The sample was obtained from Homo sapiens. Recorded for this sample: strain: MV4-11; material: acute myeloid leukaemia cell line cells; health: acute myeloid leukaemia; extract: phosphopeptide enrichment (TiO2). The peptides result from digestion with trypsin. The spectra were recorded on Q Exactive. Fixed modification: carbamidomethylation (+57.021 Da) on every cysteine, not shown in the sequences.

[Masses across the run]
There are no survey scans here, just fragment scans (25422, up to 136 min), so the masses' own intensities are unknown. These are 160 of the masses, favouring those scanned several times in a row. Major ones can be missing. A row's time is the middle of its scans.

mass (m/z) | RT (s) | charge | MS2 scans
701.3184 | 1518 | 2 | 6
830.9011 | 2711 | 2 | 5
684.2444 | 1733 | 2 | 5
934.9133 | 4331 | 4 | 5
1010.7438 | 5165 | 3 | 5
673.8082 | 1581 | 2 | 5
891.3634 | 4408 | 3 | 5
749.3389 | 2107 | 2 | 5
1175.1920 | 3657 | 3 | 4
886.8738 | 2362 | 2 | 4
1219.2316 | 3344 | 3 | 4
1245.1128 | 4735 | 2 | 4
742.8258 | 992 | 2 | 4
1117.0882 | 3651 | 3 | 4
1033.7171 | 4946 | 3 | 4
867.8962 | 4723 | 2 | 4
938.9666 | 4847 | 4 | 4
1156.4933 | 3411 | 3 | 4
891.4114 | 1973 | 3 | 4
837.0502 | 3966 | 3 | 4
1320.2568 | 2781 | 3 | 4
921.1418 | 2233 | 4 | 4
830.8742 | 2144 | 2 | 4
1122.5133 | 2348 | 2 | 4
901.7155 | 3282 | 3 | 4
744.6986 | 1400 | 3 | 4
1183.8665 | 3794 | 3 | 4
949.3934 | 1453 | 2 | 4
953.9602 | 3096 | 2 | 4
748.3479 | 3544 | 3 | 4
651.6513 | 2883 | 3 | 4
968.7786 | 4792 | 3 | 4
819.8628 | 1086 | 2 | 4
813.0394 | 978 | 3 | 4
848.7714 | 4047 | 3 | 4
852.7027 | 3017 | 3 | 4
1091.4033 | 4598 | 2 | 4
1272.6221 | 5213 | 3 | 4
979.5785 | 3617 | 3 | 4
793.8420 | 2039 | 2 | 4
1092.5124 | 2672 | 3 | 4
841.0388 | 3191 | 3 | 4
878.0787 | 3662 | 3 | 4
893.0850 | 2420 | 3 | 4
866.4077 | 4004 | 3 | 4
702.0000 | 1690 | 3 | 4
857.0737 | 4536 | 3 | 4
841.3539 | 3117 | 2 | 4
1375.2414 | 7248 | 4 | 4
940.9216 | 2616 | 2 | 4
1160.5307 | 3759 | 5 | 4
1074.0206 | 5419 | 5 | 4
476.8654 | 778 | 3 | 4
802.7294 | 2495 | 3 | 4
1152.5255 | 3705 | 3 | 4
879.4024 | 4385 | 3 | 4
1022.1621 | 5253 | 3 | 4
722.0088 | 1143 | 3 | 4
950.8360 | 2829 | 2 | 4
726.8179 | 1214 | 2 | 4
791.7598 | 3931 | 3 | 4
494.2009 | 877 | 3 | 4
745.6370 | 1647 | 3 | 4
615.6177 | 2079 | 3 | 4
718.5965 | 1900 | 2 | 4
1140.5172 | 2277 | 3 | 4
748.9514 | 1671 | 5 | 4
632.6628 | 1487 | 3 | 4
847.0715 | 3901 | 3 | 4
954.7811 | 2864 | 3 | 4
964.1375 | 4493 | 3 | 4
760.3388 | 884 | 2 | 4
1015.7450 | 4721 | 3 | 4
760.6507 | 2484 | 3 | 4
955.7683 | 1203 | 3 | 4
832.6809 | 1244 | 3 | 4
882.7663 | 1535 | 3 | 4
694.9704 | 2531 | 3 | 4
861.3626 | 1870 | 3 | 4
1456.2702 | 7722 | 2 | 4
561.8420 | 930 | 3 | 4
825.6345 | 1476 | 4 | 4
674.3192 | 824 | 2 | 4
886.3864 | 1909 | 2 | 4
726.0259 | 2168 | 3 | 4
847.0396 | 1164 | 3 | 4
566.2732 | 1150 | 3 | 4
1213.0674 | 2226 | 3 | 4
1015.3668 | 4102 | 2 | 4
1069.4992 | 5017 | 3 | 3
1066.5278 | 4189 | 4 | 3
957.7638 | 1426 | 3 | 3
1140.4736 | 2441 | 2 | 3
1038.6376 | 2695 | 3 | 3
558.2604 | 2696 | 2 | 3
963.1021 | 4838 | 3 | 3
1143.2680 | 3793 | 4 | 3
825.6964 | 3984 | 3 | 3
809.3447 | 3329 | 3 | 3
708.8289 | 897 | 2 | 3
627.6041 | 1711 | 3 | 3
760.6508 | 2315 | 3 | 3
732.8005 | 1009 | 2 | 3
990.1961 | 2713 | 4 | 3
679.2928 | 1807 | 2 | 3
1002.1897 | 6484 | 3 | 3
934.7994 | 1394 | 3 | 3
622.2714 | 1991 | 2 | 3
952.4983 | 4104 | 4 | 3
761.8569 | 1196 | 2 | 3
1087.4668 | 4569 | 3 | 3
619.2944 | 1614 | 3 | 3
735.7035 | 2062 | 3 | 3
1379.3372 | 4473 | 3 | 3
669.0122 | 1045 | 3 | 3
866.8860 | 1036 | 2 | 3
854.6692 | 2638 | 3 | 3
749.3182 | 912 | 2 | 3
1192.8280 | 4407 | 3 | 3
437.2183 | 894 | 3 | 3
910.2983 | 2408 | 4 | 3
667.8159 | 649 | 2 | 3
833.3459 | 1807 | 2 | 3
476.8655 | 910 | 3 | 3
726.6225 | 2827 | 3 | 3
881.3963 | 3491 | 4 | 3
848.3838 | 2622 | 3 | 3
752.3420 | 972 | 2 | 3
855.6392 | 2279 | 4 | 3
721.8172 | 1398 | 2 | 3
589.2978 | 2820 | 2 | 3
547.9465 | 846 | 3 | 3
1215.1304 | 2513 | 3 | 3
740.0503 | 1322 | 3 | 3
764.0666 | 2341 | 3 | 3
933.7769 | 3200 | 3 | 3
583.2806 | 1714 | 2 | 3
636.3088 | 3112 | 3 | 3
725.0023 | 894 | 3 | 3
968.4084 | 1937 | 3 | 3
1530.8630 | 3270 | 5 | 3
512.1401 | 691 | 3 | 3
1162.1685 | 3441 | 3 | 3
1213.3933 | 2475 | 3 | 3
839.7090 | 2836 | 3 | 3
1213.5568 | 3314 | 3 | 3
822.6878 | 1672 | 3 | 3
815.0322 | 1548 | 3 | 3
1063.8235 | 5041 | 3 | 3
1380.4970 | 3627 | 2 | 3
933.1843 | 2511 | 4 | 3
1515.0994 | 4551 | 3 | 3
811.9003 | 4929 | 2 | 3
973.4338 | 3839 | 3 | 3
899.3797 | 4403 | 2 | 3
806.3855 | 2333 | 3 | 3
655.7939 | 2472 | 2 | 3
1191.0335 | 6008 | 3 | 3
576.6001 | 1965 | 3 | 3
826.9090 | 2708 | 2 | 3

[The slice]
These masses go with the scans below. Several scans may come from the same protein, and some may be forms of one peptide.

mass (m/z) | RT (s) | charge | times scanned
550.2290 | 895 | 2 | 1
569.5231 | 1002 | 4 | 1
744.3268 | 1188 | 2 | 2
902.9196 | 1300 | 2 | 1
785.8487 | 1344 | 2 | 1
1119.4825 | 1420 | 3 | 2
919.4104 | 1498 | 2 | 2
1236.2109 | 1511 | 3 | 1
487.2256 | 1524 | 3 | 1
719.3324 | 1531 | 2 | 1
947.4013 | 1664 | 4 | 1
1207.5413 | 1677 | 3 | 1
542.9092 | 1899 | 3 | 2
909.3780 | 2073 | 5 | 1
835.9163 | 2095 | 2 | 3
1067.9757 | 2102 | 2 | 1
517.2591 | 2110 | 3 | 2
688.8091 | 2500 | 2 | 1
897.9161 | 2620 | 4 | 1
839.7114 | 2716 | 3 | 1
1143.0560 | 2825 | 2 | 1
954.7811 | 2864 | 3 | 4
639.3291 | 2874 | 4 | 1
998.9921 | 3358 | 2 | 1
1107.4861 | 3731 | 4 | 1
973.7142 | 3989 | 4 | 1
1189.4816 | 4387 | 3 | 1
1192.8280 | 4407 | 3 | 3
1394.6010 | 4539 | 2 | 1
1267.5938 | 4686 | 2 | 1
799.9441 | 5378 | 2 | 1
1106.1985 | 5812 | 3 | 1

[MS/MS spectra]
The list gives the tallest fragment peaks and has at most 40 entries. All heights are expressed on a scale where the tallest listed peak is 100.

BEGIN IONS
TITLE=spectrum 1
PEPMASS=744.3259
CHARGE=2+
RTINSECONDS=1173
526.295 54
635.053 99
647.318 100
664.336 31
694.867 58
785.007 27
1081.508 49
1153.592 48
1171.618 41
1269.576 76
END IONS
Ions assigned: 526.295 = y5 | 1081.508 = y10 | 1269.576 = y12 +ST | 1171.618 = y12-H3PO4
Proposed sequence: AM(+15.99)STTS(+79.97)ISSPQPGK - very low; alternatively AM(+15.99)STTSISS(+79.97)PQPGK - very low; alternatively AM(+15.99)STT(+79.97)SISSPQPGK - very low; alternatively AM(+15.99)STTSIS(+79.97)SPQPGK - very low
Too few site-determining ions to place the modification firmly.
From: Drebrin-like protein (DBNL, Q9UJU6), if the peptide is right

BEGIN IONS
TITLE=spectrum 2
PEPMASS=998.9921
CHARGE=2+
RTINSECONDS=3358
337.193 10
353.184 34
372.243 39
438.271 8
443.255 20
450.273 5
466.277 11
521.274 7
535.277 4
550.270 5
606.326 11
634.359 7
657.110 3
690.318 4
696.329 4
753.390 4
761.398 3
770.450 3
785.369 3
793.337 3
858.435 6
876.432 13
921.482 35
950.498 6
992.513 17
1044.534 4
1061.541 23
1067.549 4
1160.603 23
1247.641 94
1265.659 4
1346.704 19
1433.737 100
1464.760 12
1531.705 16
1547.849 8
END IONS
Ions assigned: 443.255 = y4 | 606.326 = y5 +Y | 753.390 = y6 +F | 921.482 = y8 +PA | 992.513 = y9 +A | 1531.705 = y14 | 858.435 = y16++ +AI | 353.184 = b4 | 1061.541 = y10-H3PO4 | 1160.603 = y11-H3PO4 | 1247.641 = y12-H3PO4 | 1346.704 = y13-H3PO4 | 1433.737 = y14-H3PO4 | 535.277 = b6-H2O | 634.359 = b7-H2O
Proposed sequence: PSPAISVSVS(+79.97)APAFYAPQK - fairly high
From: Zyxin (ZYX, Q15942)

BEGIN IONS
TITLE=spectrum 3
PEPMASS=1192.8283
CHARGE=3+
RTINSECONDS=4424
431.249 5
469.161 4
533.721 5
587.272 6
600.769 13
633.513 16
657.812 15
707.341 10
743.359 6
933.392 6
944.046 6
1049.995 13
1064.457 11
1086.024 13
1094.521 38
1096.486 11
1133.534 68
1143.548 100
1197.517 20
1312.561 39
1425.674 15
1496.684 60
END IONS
Ions assigned: 1096.486 = y8 | 1312.561 = y10 +DT | 1496.684 = y12 +AI | 933.392 = b9-H3PO4
Proposed sequence: S(+79.97)PQPPAEEDEDDFDDTLVAIDTYNCDLHFK - low; alternatively SPQPPAEEDEDDFDDT(+79.97)LVAIDTYNCDLHFK - very low
Too few site-determining ions to place the modification firmly.
From: Heterogeneous nuclear ribonucleoprotein U-like protein 1 (HNRNPUL1, Q9BUJ2), if the peptide is right

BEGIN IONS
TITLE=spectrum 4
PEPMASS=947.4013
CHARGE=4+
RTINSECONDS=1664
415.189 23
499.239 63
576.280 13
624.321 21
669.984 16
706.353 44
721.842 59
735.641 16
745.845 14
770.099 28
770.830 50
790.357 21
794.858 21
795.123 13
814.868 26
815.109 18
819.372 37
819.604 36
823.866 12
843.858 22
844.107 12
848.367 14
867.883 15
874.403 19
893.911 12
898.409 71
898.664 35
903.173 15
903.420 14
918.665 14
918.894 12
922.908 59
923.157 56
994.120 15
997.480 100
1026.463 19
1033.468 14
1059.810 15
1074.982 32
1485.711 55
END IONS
Ions assigned: 706.353 = y8 | 997.480 = y11 +PGH | 499.239 = y11++ | 770.830 = y16++ | 843.858 = y34++++ | 1033.468 = b20++ | 576.280 = y13-H3PO4++ | 721.842 = y16-H3PO4++ | 1485.711 = b15-H3PO4 | 1074.982 = b21-H3PO4++ | 922.908 = precursor-H3PO4++++ | 844.107 = y34++++ iso1 | 923.157 = precursor-H3PO4++++ iso1
Proposed sequence: IWDPTPSHT(+79.97)PAGAATPGRGDT(+79.97)PGHAT(+79.97)PGHGGATSSAR - very low; alternatively IWDPT(+79.97)PSHTPAGAATPGRGDT(+79.97)PGHAT(+79.97)PGHGGATSSAR - very low; alternatively IWDPTPS(+79.97)HTPAGAATPGRGDT(+79.97)PGHAT(+79.97)PGHGGATSSAR - very low
Too few site-determining ions to place the modification firmly.
From: Splicing factor 3B subunit 1 (SF3B1, O75533), if the peptide is right

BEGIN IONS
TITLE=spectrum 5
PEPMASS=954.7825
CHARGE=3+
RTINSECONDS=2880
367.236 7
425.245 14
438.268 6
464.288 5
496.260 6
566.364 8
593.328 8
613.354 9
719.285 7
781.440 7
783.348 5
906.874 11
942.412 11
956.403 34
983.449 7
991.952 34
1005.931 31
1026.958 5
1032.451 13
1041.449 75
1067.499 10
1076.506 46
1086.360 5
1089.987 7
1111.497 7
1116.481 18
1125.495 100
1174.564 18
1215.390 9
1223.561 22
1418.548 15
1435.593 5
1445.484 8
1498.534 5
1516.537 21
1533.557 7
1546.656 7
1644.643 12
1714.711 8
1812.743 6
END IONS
Ions assigned: none
Proposed sequence: none found

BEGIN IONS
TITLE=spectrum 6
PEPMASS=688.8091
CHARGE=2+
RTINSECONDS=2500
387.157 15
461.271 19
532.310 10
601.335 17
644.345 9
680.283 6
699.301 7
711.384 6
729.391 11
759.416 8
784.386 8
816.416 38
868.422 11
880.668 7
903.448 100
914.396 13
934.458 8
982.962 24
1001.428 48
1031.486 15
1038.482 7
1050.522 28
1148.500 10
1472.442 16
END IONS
Ions assigned: 461.271 = y4 | 532.310 = y5 +A | 699.301 = y6 +S(+79.97) | 914.396 = y8 +SQ | 1001.428 = y9 +S | 1148.500 = y10 +F | 601.335 = y6-H3PO4 | 729.391 = y7-H3PO4 | 816.416 = y8-H3PO4 | 903.448 = y9-H3PO4 | 1050.522 = y10-H3PO4
Proposed sequence: DLFSSQS(+79.97)ASNLK - high
From: WASH complex subunit 2C (WASHC2C, Q9Y4E1)

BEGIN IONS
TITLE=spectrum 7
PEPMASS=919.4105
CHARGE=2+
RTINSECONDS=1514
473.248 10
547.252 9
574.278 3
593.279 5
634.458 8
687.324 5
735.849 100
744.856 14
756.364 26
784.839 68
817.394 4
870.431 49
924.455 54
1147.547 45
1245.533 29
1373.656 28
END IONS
Ions assigned: 473.248 = y5 | 756.364 = y8 +PGE | 924.455 = y10 +PA | 1245.533 = y13 +PGS(+79.97) | 784.839 = y16++ +PPE | 1147.547 = y13-H3PO4 | 574.278 = y13-H3PO4++ | 1373.656 = y15-H3PO4 | 687.324 = y15-H3PO4++ | 735.849 = y16-H3PO4++ | 870.431 = precursor-H3PO4++
Proposed sequence: TPAPPEPGS(+79.97)PAPGEGPSGR - fairly high
From: TCF3 fusion partner (TFPT, P0C1Z6)

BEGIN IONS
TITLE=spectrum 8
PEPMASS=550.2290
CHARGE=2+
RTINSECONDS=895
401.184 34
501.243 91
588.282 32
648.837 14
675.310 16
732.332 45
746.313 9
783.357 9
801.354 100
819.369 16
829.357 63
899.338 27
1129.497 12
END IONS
Ions assigned: 501.243 = y4 | 588.282 = y5 +S | 675.310 = y6 +S | 732.332 = y7 +G | 899.338 = y8 +S(+79.97) | 801.354 = y8-H3PO4 | 401.184 = y8-H3PO4++
Proposed sequence: SLS(+79.97)GSSPCPK - fairly high; alternatively S(+79.97)LSGSSPCPK - very low
Too few site-determining ions to place the modification firmly.
From: Serine/arginine repetitive matrix protein 2 (SRRM2, Q9UQ35)

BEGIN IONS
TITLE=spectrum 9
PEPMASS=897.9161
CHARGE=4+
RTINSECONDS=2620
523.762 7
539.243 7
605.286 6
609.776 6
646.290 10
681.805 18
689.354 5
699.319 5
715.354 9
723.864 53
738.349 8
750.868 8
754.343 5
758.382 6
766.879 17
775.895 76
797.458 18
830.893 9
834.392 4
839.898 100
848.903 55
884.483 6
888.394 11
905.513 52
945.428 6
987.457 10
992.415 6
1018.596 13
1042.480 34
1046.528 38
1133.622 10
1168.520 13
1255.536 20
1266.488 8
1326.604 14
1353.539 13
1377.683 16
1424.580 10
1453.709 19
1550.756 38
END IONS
Ions assigned: none
Proposed sequence: no reliable match

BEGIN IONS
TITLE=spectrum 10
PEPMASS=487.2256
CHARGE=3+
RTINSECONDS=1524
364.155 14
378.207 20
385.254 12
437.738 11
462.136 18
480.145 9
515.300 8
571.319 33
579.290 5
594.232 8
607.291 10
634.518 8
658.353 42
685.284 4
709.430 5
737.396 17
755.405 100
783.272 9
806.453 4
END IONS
Ions assigned: 385.254 = y3 +LPR | 571.319 = y5 +GE | 658.353 = y6 +S | 755.405 = y7 +P | 378.207 = y7++ | 480.145 = b5 | 737.396 = y7-H2O | 462.136 = b5-H2O | 607.291 = b7-H3PO4
Proposed sequence: AGS(+79.97)PSPQPSGELPR - low; alternatively AGSPS(+79.97)PQPSGELPR - low
Too few site-determining ions to place the modification firmly.
From: Rho GTPase-activating protein 45 (ARHGAP45, Q92619)

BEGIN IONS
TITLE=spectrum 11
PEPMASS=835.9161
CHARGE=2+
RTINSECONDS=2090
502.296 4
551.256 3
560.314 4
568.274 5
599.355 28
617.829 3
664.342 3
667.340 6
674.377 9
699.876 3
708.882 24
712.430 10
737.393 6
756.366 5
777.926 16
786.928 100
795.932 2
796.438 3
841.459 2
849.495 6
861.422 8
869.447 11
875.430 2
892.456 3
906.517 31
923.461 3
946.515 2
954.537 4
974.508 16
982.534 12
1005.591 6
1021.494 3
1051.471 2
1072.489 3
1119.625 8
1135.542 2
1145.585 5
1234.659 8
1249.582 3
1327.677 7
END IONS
Ions assigned: 502.296 = y6 | 599.355 = y7 +P | 712.430 = y8 +L | 849.495 = y9 +H | 906.517 = y10 +G | 1005.591 = y11 +V | 1119.625 = y12 +N | 560.314 = y12++ | 1234.659 = y13 +D | 617.829 = y13++ | 674.377 = y14++ +L | 1072.489 = b10 | 708.882 = y15-H3PO4++ | 737.393 = y16-H3PO4++ | 568.274 = b6-H3PO4 | 667.340 = b7-H3PO4 | 861.422 = b9-H3PO4 | 974.508 = b10-H3PO4 | 1327.677 = b15-H3PO4 | 664.342 = b15-H3PO4++ | 786.928 = precursor-H3PO4++
Proposed sequence: VGS(+79.97)LDNVGHLPAGGAVK - high
From: Microtubule-associated protein 4 (MAP4, P27816)
Probable second peptide in the scan: TSRPENAIIYNNNEDFQVGQAK (3+), giving 756.366 = b7 | 869.447 = b8 | 892.456 = y8 | 982.534 = b9 | 1021.494 = y9 | 1135.542 = y10 | 1249.582 = y11

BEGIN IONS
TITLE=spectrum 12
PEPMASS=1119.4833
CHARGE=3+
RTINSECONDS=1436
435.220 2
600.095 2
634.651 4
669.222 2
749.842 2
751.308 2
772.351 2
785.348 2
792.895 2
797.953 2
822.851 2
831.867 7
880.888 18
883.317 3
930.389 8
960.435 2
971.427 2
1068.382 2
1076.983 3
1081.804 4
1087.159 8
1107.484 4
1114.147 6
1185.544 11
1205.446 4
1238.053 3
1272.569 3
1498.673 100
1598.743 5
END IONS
Ions assigned: 772.351 = y7 | 960.435 = y9 +TS | 1185.544 = y11 +PQ | 1272.569 = y12 +S | 1498.673 = y14 +PE | 749.842 = y14++ | 669.222 = b5 | 883.317 = b7 +VD | 1068.382 = b9 +GQ | 1205.446 = b10 +H | 751.308 = b13++ +PAQ | 785.348 = b7-H3PO4 | 1107.484 = b10-H3PO4 | 880.888 = b16-H3PO4++
Proposed sequence: RSS(+79.97)EEVDGQHPAQEEVPESPQTSGPEAENR - low; alternatively RS(+79.97)SEEVDGQHPAQEEVPESPQTSGPEAENR - low
Too few site-determining ions to place the modification firmly.
From: CapZ-interacting protein (RCSD1, Q6JBY9)

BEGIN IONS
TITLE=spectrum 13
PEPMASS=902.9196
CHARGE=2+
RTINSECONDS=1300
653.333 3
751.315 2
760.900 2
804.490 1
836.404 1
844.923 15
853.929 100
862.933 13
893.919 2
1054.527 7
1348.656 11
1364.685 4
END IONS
Ions assigned: 836.404 = y6 | 1054.527 = y8 +FA | 751.315 = b6 | 853.929 = precursor-H3PO4++ | 893.919 = precursor-H2O++
Proposed sequence: EVDT(+79.97)ILFAEFQAWR - low
From: Guanine nucleotide exchange factor for Rab-3A (RAB3IL1, Q8TBN0), if the peptide is right

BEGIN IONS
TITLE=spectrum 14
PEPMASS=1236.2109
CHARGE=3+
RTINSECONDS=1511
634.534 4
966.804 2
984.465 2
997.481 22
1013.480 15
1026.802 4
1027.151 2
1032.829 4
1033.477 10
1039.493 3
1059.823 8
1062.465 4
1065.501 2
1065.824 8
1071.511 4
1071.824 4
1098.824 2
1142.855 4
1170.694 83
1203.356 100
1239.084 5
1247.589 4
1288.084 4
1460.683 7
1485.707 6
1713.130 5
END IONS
Ions assigned: 997.481 = y11 | 1460.683 = y16 | 1062.465 = y22++ | 1033.477 = b20++ | 1013.480 = y22-H3PO4++ | 1247.589 = y28-H3PO4++ | 1288.084 = y28-NH3++ | 1485.707 = b15-H3PO4 | 984.465 = b20-H3PO4++
Proposed sequence: IWDPT(+79.97)PSHTPAGAATPGRGDT(+79.97)PGHATPGHGGATSSAR - very low; alternatively IWDPTPSHTPAGAAT(+79.97)PGRGDT(+79.97)PGHATPGHGGATSSAR - very low; alternatively IWDPTPSHT(+79.97)PAGAATPGRGDT(+79.97)PGHATPGHGGATSSAR - very low; alternatively IWDPT(+79.97)PSHTPAGAATPGRGDTPGHAT(+79.97)PGHGGATSSAR - very low
Too few site-determining ions to place the modification firmly.
From: Splicing factor 3B subunit 1 (SF3B1, O75533), if the peptide is right

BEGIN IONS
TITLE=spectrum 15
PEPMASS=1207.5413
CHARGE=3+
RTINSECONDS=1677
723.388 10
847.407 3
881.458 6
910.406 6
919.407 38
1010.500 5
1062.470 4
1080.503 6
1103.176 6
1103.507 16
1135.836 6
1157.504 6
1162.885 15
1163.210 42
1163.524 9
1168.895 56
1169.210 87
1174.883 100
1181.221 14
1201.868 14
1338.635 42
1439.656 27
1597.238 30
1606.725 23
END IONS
Ions assigned: 723.388 = y6 | 881.458 = y8 +GT | 1010.500 = y9 +E | 919.407 = y17++ | 1062.470 = y21++ | 1338.635 = y26++ | 1439.656 = y28++ +SD | 910.406 = y17-H2O++ | 1174.883 = precursor-H3PO4+++ | 1201.868 = precursor-NH3+++
Proposed sequence: KS(+79.97)SFNVSDVARPEAAGSPPEEGGCTEGTPAKDHR - very low; alternatively KSS(+79.97)FNVSDVARPEAAGSPPEEGGCTEGTPAKDHR - very low
Too few site-determining ions to place the modification firmly.
From: Rho GTPase-activating protein 45 (ARHGAP45, Q92619), if the peptide is right

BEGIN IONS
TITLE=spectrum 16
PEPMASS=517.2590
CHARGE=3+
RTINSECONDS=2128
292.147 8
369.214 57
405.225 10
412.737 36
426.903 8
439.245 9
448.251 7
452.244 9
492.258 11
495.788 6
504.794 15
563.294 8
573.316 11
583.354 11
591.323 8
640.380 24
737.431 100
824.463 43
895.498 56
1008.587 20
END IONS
Ions assigned: 583.354 = y5 | 640.380 = y6 +G | 737.431 = y7 +P | 369.214 = y7++ | 824.463 = y8 +S | 412.737 = y8++ | 895.498 = y9 +A | 448.251 = y9++ | 1008.587 = y10 +L | 504.794 = y10++ | 439.245 = y9-H2O++ | 495.788 = y10-H2O++ | 405.225 = internal PGHI | 492.258 = internal PGHIS | 591.323 = internal PGHISV
Proposed sequence: SS(+79.97)SSLLASPGHISVK - very low; alternatively SSS(+79.97)SLLASPGHISVK - very low; alternatively S(+79.97)SSSLLASPGHISVK - very low; alternatively SSSS(+79.97)LLASPGHISVK - very low
Too few site-determining ions to place the modification firmly.
From: Extended synaptotagmin-2 (ESYT2, A0FGR8)

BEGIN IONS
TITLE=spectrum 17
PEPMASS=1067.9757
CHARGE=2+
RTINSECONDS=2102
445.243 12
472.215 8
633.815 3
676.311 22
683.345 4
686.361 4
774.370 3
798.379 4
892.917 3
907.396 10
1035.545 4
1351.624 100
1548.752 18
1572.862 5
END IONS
Ions assigned: 445.243 = y5 | 683.345 = y7 +TH | 798.379 = y8 +D | 1351.624 = y13 | 676.311 = y13++ | 774.370 = y15++ +PV | 686.361 = b7-H3PO4
Proposed sequence: SVSS(+79.97)FPVPQDNVDTHPGSGK - low; alternatively SVS(+79.97)SFPVPQDNVDTHPGSGK - very low; alternatively S(+79.97)VSSFPVPQDNVDTHPGSGK - very low
Too few site-determining ions to place the modification firmly.
From: Autophagy-related protein 16-1 (ATG16L1, Q676U5)

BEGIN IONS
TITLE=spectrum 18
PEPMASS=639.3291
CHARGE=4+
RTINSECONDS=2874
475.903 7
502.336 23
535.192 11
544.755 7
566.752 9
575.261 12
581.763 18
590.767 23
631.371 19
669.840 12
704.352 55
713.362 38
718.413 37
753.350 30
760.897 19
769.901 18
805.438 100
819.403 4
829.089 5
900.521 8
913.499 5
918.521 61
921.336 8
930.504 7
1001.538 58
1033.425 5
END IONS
Ions assigned: 502.336 = y4 | 631.371 = y5 +E | 718.413 = y6 +S | 805.438 = y7 +S | 918.521 = y8 +L | 1001.538 = b9 | 900.521 = y8-H2O | 669.840 = b13-H3PO4++ | 713.362 = b14-H3PO4++ | 753.350 = b14-H2O++ | 769.901 = b15-H3PO4++
Proposed sequence: APEKPLHEVPS(+79.97)GNSLLSSETILR - fairly high
From: SH3 domain-containing kinase-binding protein 1 (SH3KBP1, Q96B97)

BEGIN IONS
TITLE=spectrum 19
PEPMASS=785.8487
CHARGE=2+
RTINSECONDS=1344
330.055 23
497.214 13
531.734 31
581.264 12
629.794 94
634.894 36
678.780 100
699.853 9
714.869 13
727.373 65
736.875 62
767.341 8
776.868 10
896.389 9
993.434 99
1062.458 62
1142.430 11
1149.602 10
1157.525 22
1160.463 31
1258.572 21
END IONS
Ions assigned: 767.341 = y7 | 896.389 = y8 +E | 993.434 = y9 +P | 678.780 = y12++ +PVS(+79.97) | 1062.458 = y10-H3PO4 | 1142.430 = y10-H2O | 531.734 = y10-H3PO4++ | 581.264 = y11-H3PO4++ | 1258.572 = y12-H3PO4 | 629.794 = y12-H3PO4++
Proposed sequence: LTPVS(+79.97)PESSSTEEK - fairly high
From: Sequestosome-1 (SQSTM1, Q13501)

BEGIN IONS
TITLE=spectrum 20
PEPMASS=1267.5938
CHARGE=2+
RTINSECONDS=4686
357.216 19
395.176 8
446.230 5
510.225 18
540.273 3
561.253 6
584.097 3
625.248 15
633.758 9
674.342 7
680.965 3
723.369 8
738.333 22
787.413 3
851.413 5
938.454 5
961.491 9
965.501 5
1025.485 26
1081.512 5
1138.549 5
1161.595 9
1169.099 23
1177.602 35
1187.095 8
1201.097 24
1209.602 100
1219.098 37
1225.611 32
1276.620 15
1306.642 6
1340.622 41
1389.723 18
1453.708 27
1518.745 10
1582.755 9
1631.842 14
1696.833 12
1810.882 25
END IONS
Ions assigned: 510.225 = y4 | 625.248 = y5 +D | 738.333 = y6 +L | 851.413 = y7 +L | 938.454 = y8 +S | 1025.485 = y9 +S | 1138.549 = y10 +L | 1225.611 = y11 +S | 1340.622 = y12 +D | 1453.708 = y13 +I | 1582.755 = y14 +E | 1810.882 = y16 +DL | 357.216 = b3 +EKV | 561.253 = y5-CH4SO | 674.342 = y6-CH4SO | 961.491 = y9-CH4SO | 1161.595 = y11-CH4SO | 1631.842 = y15-CH4SO
Proposed sequence: EKVS(+79.97)SIDLEIDSLSSLLDDM(+15.99)TK - medium; alternatively EKVSS(+79.97)IDLEIDSLSSLLDDM(+15.99)TK - very low
Too few site-determining ions to place the modification firmly.
From: Zyxin (ZYX, Q15942)

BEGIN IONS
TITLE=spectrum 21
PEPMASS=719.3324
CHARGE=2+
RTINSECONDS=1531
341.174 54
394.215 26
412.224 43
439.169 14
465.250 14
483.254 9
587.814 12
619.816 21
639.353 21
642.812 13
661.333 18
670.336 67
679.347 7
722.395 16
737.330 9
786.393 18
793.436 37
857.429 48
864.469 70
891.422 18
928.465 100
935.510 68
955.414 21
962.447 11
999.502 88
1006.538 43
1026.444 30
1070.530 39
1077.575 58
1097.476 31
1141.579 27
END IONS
Ions assigned: 439.169 = y3 +S(+79.97)PR | 737.330 = y6 +NLA | 955.414 = y8 +AM(+15.99) | 1026.444 = y9 +A | 1097.476 = y10 +A | 412.224 = b5 | 483.254 = b6 +A | 928.465 = b10 | 999.502 = b11 +A | 639.353 = y6-H3PO4 | 786.393 = y7-H3PO4 | 857.429 = y8-H3PO4 | 962.447 = y9-CH4SO | 1070.530 = y11-H3PO4 | 1141.579 = y12-H3PO4 | 619.816 = y13-H3PO4++ | 394.215 = b5-H2O | 465.250 = b6-H2O | 670.336 = precursor-H3PO4++
Proposed sequence: TPAAAAAM(+15.99)NLAS(+79.97)PR - high
From: Serine/arginine repetitive matrix protein 2 (SRRM2, Q9UQ35)

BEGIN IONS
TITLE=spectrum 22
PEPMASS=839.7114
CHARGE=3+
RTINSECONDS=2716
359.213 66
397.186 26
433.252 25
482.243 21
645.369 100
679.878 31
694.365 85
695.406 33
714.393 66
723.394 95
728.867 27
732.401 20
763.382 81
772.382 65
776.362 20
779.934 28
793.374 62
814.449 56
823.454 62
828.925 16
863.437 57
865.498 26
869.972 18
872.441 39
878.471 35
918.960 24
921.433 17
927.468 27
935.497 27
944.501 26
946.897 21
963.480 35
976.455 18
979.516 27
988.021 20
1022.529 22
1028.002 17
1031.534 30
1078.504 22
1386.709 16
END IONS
Ions assigned: 793.374 = y6 | 397.186 = y6++ | 963.480 = y8 +AV | 482.243 = y8++ | 1078.504 = y9 +D | 694.365 = y12++ +PVL | 921.433 = y16++ | 865.498 = y8-H3PO4 | 433.252 = y8-H3PO4++ | 645.369 = y12-H3PO4++ | 728.867 = y13-H3PO4++ | 772.382 = y14-H3PO4++ | 828.925 = y15-H3PO4++ | 872.441 = y16-H3PO4++ | 976.455 = y17-H2O++
Proposed sequence: AGMSSNQSISS(+79.97)PVLDAVPRT(+79.97)PSR - low; alternatively AGMSSNQSISS(+79.97)PVLDAVPRTPS(+79.97)R - very low
Too few site-determining ions to place the modification firmly.
From: Serine/arginine repetitive matrix protein 2 (SRRM2, Q9UQ35)

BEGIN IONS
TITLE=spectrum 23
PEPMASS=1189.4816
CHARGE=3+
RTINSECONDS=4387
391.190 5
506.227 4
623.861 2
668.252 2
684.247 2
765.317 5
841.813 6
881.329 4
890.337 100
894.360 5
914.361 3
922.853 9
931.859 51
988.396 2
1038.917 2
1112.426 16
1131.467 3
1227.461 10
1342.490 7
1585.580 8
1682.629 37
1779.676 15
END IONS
Ions assigned: 391.190 = y3 +SER | 506.227 = y4 +D | 765.317 = y6 +CV | 894.360 = y7 +E | 1112.426 = y9 +SM | 1227.461 = y10 +D | 1342.490 = y11 +D | 1585.580 = y13 +DQ | 1682.629 = y14 +P | 841.813 = y14++ | 1779.676 = y15 +P | 890.337 = y15++ | 684.247 = b5 | 1131.467 = b9 | 881.329 = y15-H2O++ | 931.859 = y16-H3PO4++ | 988.396 = y17-H3PO4++ | 1038.917 = y18-H3PO4++ | 914.361 = b7-H2O | 668.252 = internal PPDQDD
Proposed sequence: YFDEEFTAQM(+15.99)ITIT(+79.97)PPDQDDSMECVDSER selected as M+1 - high
From: RAC-alpha serine/threonine-protein kinase (AKT1, P31749)

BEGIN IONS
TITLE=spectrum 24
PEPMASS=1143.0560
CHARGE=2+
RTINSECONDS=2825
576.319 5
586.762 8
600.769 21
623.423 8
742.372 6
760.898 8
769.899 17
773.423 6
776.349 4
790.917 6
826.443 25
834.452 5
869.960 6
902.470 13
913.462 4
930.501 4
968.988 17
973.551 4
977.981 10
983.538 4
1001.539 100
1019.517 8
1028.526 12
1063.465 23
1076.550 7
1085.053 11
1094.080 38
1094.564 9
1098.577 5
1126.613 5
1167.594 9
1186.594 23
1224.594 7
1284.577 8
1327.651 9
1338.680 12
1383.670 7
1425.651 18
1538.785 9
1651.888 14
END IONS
Ions assigned: 1284.577 = y12 | 773.423 = b7 | 902.470 = b8 +E | 1001.539 = b9 +V | 1098.577 = b10 +P | 1186.594 = y12-H3PO4 | 983.538 = b9-H2O | 1167.594 = b11-H3PO4 | 1338.680 = b13-H3PO4 | 1538.785 = b15-H3PO4 | 769.899 = b15-H3PO4++ | 1651.888 = b16-H3PO4 | 826.443 = b16-H3PO4++ | 869.960 = b17-H3PO4++ | 913.462 = b18-H3PO4++ | 977.981 = b19-H3PO4++ | 1028.526 = b20-H3PO4++ | 1094.080 = precursor-H3PO4++
Proposed sequence: APEKPLHEVPS(+79.97)GNSLLSSETI - medium; alternatively APEKPLHEVPSGNS(+79.97)LLSSETI - very low
Too few site-determining ions to place the modification firmly.
From: SH3 domain-containing kinase-binding protein 1 (SH3KBP1, Q96B97)

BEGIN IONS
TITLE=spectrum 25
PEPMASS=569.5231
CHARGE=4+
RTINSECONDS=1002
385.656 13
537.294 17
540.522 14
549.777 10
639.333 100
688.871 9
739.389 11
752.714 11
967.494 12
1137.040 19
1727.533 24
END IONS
Ions assigned: 967.494 = y9 | 639.333 = y12++ +PGR | 688.871 = y13++ +V | 739.389 = y14++ +T
Proposed sequence: HLS(+79.97)QDHTVPGRPAASELHSR - low; alternatively HLSQDHT(+79.97)VPGRPAASELHSR - very low
Too few site-determining ions to place the modification firmly.
From: Histone-lysine N-methyltransferase, H3 lysine-79 specific (DOT1L, Q8TEK3), if the peptide is right

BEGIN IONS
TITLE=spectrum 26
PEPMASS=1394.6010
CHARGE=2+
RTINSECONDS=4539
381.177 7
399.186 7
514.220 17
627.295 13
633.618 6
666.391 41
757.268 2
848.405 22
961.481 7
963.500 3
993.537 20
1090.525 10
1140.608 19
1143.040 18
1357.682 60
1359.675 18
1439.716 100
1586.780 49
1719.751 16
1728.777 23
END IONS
Ions assigned: 666.391 = y6 | 993.537 = y9 +PTE | 1140.608 = y10 +F | 1439.716 = y13 +PSD | 1586.780 = y14 +F
Proposed sequence: SFDQDS(+79.97)DVDIFPSDFPTEPPSLPR - very low; alternatively S(+79.97)FDQDSDVDIFPSDFPTEPPSLPR - very low
Too few site-determining ions to place the modification firmly.
From: DNA topoisomerase 2-beta (TOP2B, Q02880), if the peptide is right

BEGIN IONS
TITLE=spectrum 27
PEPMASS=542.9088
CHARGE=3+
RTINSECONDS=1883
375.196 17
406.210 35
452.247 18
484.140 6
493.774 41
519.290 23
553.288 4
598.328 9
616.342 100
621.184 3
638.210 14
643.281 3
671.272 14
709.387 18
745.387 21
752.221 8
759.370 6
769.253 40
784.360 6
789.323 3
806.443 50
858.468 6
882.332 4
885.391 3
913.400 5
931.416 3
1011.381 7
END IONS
Ions assigned: 406.210 = y4 | 519.290 = y5 +L | 616.342 = y6 +P | 745.387 = y7 +E | 858.468 = y8 +L | 484.140 = b3 +CRS(+79.97) | 638.210 = b5 +PG | 769.253 = b6 +M | 882.332 = b7 +L | 1011.381 = b8 +E | 598.328 = y6-H2O | 621.184 = b5-NH3 | 671.272 = b6-H3PO4 | 752.221 = b6-NH3 | 784.360 = b7-H3PO4 | 913.400 = b8-H3PO4
Proposed sequence: CRS(+79.97)PGMLEPLGSSR - high
From: Serine/arginine repetitive matrix protein 2 (SRRM2, Q9UQ35)

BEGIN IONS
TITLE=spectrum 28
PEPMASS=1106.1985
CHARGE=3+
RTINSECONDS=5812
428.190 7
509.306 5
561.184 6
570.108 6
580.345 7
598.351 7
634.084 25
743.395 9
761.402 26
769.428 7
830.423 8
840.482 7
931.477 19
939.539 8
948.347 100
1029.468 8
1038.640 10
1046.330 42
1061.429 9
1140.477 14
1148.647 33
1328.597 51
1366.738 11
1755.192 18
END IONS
Ions assigned: 761.402 = y7 | 1029.468 = y9 +TS(+79.97) | 598.351 = b6 | 840.482 = b8 +LE | 939.539 = b9 +V | 743.395 = y7-H2O | 830.423 = y8-H3PO4 | 931.477 = y9-H3PO4 | 1140.477 = y10-NH3 | 580.345 = b6-H2O
Proposed sequence: ATLQALLEVVASDDGDVLDSFQTS(+79.97)PSTESLK - low
From: Rho GTPase-activating protein 4 (ARHGAP4, P98171), if the peptide is right

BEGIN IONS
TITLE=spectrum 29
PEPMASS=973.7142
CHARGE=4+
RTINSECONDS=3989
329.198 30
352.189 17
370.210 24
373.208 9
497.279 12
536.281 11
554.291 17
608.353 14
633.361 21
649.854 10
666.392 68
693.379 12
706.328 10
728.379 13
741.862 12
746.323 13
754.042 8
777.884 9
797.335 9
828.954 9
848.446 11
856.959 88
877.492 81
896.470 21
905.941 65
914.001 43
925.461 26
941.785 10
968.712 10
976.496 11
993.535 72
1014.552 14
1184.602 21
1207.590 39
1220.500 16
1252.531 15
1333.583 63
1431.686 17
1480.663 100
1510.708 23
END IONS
Ions assigned: 329.198 = y3 +PGR | 706.328 = y6 +PIS(+79.97) | 741.862 = y14++ | 905.941 = y18++ | 370.210 = b3 +QIQ | 554.291 = b5 +PS | 608.353 = y6-H3PO4 | 877.492 = y9-H3PO4 | 1014.552 = y10-H3PO4 | 728.379 = y15-H3PO4++ | 856.959 = y18-H3PO4++ | 536.281 = b5-H2O
Proposed sequence: QIQPSPPWSYDQSYQYLGSIASPSVHPATPIS(+79.97)PGR - fairly high
From: Runt-related transcription factor 1 (RUNX1, Q01196)

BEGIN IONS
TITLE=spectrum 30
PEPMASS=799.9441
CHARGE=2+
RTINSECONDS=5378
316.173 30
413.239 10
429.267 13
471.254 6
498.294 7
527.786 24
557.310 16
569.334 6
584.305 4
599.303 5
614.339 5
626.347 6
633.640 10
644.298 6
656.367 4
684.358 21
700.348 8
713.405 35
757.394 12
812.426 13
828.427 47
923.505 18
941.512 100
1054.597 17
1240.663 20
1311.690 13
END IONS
Ions assigned: 316.173 = b3 +ALM | 557.310 = b5 +LQ | 614.339 = b6 +G | 713.405 = b7 +V | 828.427 = b8 +D | 941.512 = b9 +L | 1054.597 = b10 +L | 1240.663 = b12 +AD | 1311.690 = b13 +A | 923.505 = b9-H2O | 413.239 = internal DLLA
Proposed sequence: ALMLQGVDLLADAVAV - high
From: 60 kDa heat shock protein, mitochondrial (HSPD1, P10809)

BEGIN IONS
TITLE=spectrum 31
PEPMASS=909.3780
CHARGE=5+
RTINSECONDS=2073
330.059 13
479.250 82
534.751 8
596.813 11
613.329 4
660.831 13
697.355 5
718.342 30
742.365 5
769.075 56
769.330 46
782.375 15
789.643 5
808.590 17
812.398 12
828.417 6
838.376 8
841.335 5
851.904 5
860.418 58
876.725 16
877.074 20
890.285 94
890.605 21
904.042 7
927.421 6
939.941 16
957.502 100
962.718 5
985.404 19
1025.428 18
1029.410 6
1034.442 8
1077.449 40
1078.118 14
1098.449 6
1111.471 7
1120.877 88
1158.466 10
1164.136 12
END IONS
Ions assigned: 957.502 = y9 | 479.250 = y9++ | 613.329 = b5 | 742.365 = b6 +E | 660.831 = b11++ | 718.342 = b12++ +D | 782.375 = b13++ +Q | 939.941 = b16++ +GEE
Proposed sequence: LLRDDEAHLQEDQGEEECFHDCSAS(+79.97)FEEEPGADKVENK - very low; alternatively LLRDDEAHLQEDQGEEECFHDCS(+79.97)ASFEEEPGADKVENK - very low
Too few site-determining ions to place the modification firmly.
From: Tetratricopeptide repeat protein 1 (TTC1, Q99614), if the peptide is right

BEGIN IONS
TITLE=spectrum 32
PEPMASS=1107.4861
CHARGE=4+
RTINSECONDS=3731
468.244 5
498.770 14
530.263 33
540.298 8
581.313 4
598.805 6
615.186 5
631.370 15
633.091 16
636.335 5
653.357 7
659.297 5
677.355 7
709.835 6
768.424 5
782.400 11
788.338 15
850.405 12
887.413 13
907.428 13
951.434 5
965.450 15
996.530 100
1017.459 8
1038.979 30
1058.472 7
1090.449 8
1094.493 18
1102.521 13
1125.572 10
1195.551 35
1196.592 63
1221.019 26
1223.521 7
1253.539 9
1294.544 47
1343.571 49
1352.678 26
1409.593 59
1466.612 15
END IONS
Ions assigned: 631.370 = y7 | 768.424 = y8 +H | 996.530 = y10 +PM | 498.770 = y10++ | 1125.572 = y11 +E | 1196.592 = y12 +A | 598.805 = y12++ | 1352.678 = y14 +GV | 850.405 = y17++ +MTD | 907.428 = y18++ +N | 1102.521 = y21++ +QFD | 1195.551 = y23++ +GE | 1409.593 = y38+++ | 653.357 = b6 | 782.400 = b7 +E | 636.335 = b6-NH3 | 951.434 = b8-NH3 | 468.244 = internal PQIE
Proposed sequence: LSNPQIEWQNSTIDS(+79.97)EDGEQFDNMTDGVAEPMHGSLAGVK - medium; alternatively LSNPQIEWQNS(+79.97)TIDSEDGEQFDNMTDGVAEPMHGSLAGVK - very low; alternatively LSNPQIEWQNST(+79.97)IDSEDGEQFDNMTDGVAEPMHGSLAGVK - very low
Too few site-determining ions to place the modification firmly.
From: Activity-dependent neuroprotector homeobox protein (ADNP, Q9H2P0)

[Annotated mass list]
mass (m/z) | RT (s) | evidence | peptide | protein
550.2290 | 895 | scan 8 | SLS(+79.97)GSSPCPK (site uncertain) | SRRM2
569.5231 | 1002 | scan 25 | HLS(+79.97)QDHTVPGRPAASELHSR (uncertain) | DOT1L, if the peptide is right
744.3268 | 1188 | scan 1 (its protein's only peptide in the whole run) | AM(+15.99)STTS(+79.97)ISSPQPGK (only a guess) | DBNL, if the peptide is right (rests on one peptide)
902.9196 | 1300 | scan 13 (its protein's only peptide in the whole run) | EVDT(+79.97)ILFAEFQAWR (uncertain) | RAB3IL1, if the peptide is right (rests on one peptide)
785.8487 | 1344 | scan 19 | LTPVS(+79.97)PESSSTEEK | SQSTM1
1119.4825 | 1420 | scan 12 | RSS(+79.97)EEVDGQHPAQEEVPESPQTSGPEAENR (site uncertain) | RCSD1
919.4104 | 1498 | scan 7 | TPAPPEPGS(+79.97)PAPGEGPSGR | TFPT
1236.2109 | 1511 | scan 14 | IWDPT(+79.97)PSHTPAGAATPGRGDT(+79.97)PGHATPGHGGATSSAR (only a guess) | SF3B1, if the peptide is right
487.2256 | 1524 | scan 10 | AGS(+79.97)PSPQPSGELPR (site uncertain) | ARHGAP45
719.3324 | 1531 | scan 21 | TPAAAAAM(+15.99)NLAS(+79.97)PR | SRRM2
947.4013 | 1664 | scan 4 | IWDPTPSHT(+79.97)PAGAATPGRGDT(+79.97)PGHAT(+79.97)PGHGGATSSAR (only a guess) | SF3B1, if the peptide is right
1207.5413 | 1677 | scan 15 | KS(+79.97)SFNVSDVARPEAAGSPPEEGGCTEGTPAKDHR (only a guess) | ARHGAP45, if the peptide is right
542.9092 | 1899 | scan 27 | CRS(+79.97)PGMLEPLGSSR | SRRM2
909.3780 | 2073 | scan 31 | LLRDDEAHLQEDQGEEECFHDCSAS(+79.97)FEEEPGADKVENK (only a guess) | TTC1, if the peptide is right
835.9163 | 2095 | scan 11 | VGS(+79.97)LDNVGHLPAGGAVK | MAP4
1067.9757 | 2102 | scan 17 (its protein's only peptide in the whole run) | SVSS(+79.97)FPVPQDNVDTHPGSGK (site uncertain) | ATG16L1 (rests on one peptide)
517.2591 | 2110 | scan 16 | SS(+79.97)SSLLASPGHISVK (site uncertain) | ESYT2
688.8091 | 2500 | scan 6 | DLFSSQS(+79.97)ASNLK | WASHC2C
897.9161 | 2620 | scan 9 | unlabelled | -
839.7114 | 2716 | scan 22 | AGMSSNQSISS(+79.97)PVLDAVPRT(+79.97)PSR (site uncertain) | SRRM2
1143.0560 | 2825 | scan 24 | APEKPLHEVPS(+79.97)GNSLLSSETI (site uncertain) | SH3KBP1
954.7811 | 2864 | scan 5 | unlabelled | -
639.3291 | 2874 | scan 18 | APEKPLHEVPS(+79.97)GNSLLSSETILR | SH3KBP1
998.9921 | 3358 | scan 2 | PSPAISVSVS(+79.97)APAFYAPQK | ZYX
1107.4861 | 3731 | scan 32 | LSNPQIEWQNSTIDS(+79.97)EDGEQFDNMTDGVAEPMHGSLAGVK (site uncertain) | ADNP
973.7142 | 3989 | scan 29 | QIQPSPPWSYDQSYQYLGSIASPSVHPATPIS(+79.97)PGR | RUNX1
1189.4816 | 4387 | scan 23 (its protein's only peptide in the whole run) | YFDEEFTAQM(+15.99)ITIT(+79.97)PPDQDDSMECVDSER selected as M+1 | AKT1 (rests on one peptide)
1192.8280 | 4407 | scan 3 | S(+79.97)PQPPAEEDEDDFDDTLVAIDTYNCDLHFK (only a guess) | HNRNPUL1, if the peptide is right
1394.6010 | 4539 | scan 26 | SFDQDS(+79.97)DVDIFPSDFPTEPPSLPR (only a guess) | TOP2B, if the peptide is right
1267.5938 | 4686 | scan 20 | EKVS(+79.97)SIDLEIDSLSSLLDDM(+15.99)TK (site uncertain) | ZYX
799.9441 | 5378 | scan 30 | ALMLQGVDLLADAVAV | HSPD1
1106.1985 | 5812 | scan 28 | ATLQALLEVVASDDGDVLDSFQTS(+79.97)PSTESLK (uncertain) | ARHGAP4, if the peptide is right

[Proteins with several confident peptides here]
- Scans 2 and 20: 2 peptides of Zyxin (ZYX, Q15942). These scans cover residues 6-24 and 139-160 of its 572 residues.
- Scans 8, 21, 22 and 27: 4 peptides of Serine/arginine repetitive matrix protein 2 (SRRM2, Q9UQ35). These scans cover residues 778-787, 1394-1416, 2130-2143 and 2261-2274 of its 2752 residues.
- Scans 18 and 24: 2 peptides of SH3 domain-containing kinase-binding protein 1 (SH3KBP1, Q96B97). These scans cover residues 69-91 of its 665 residues.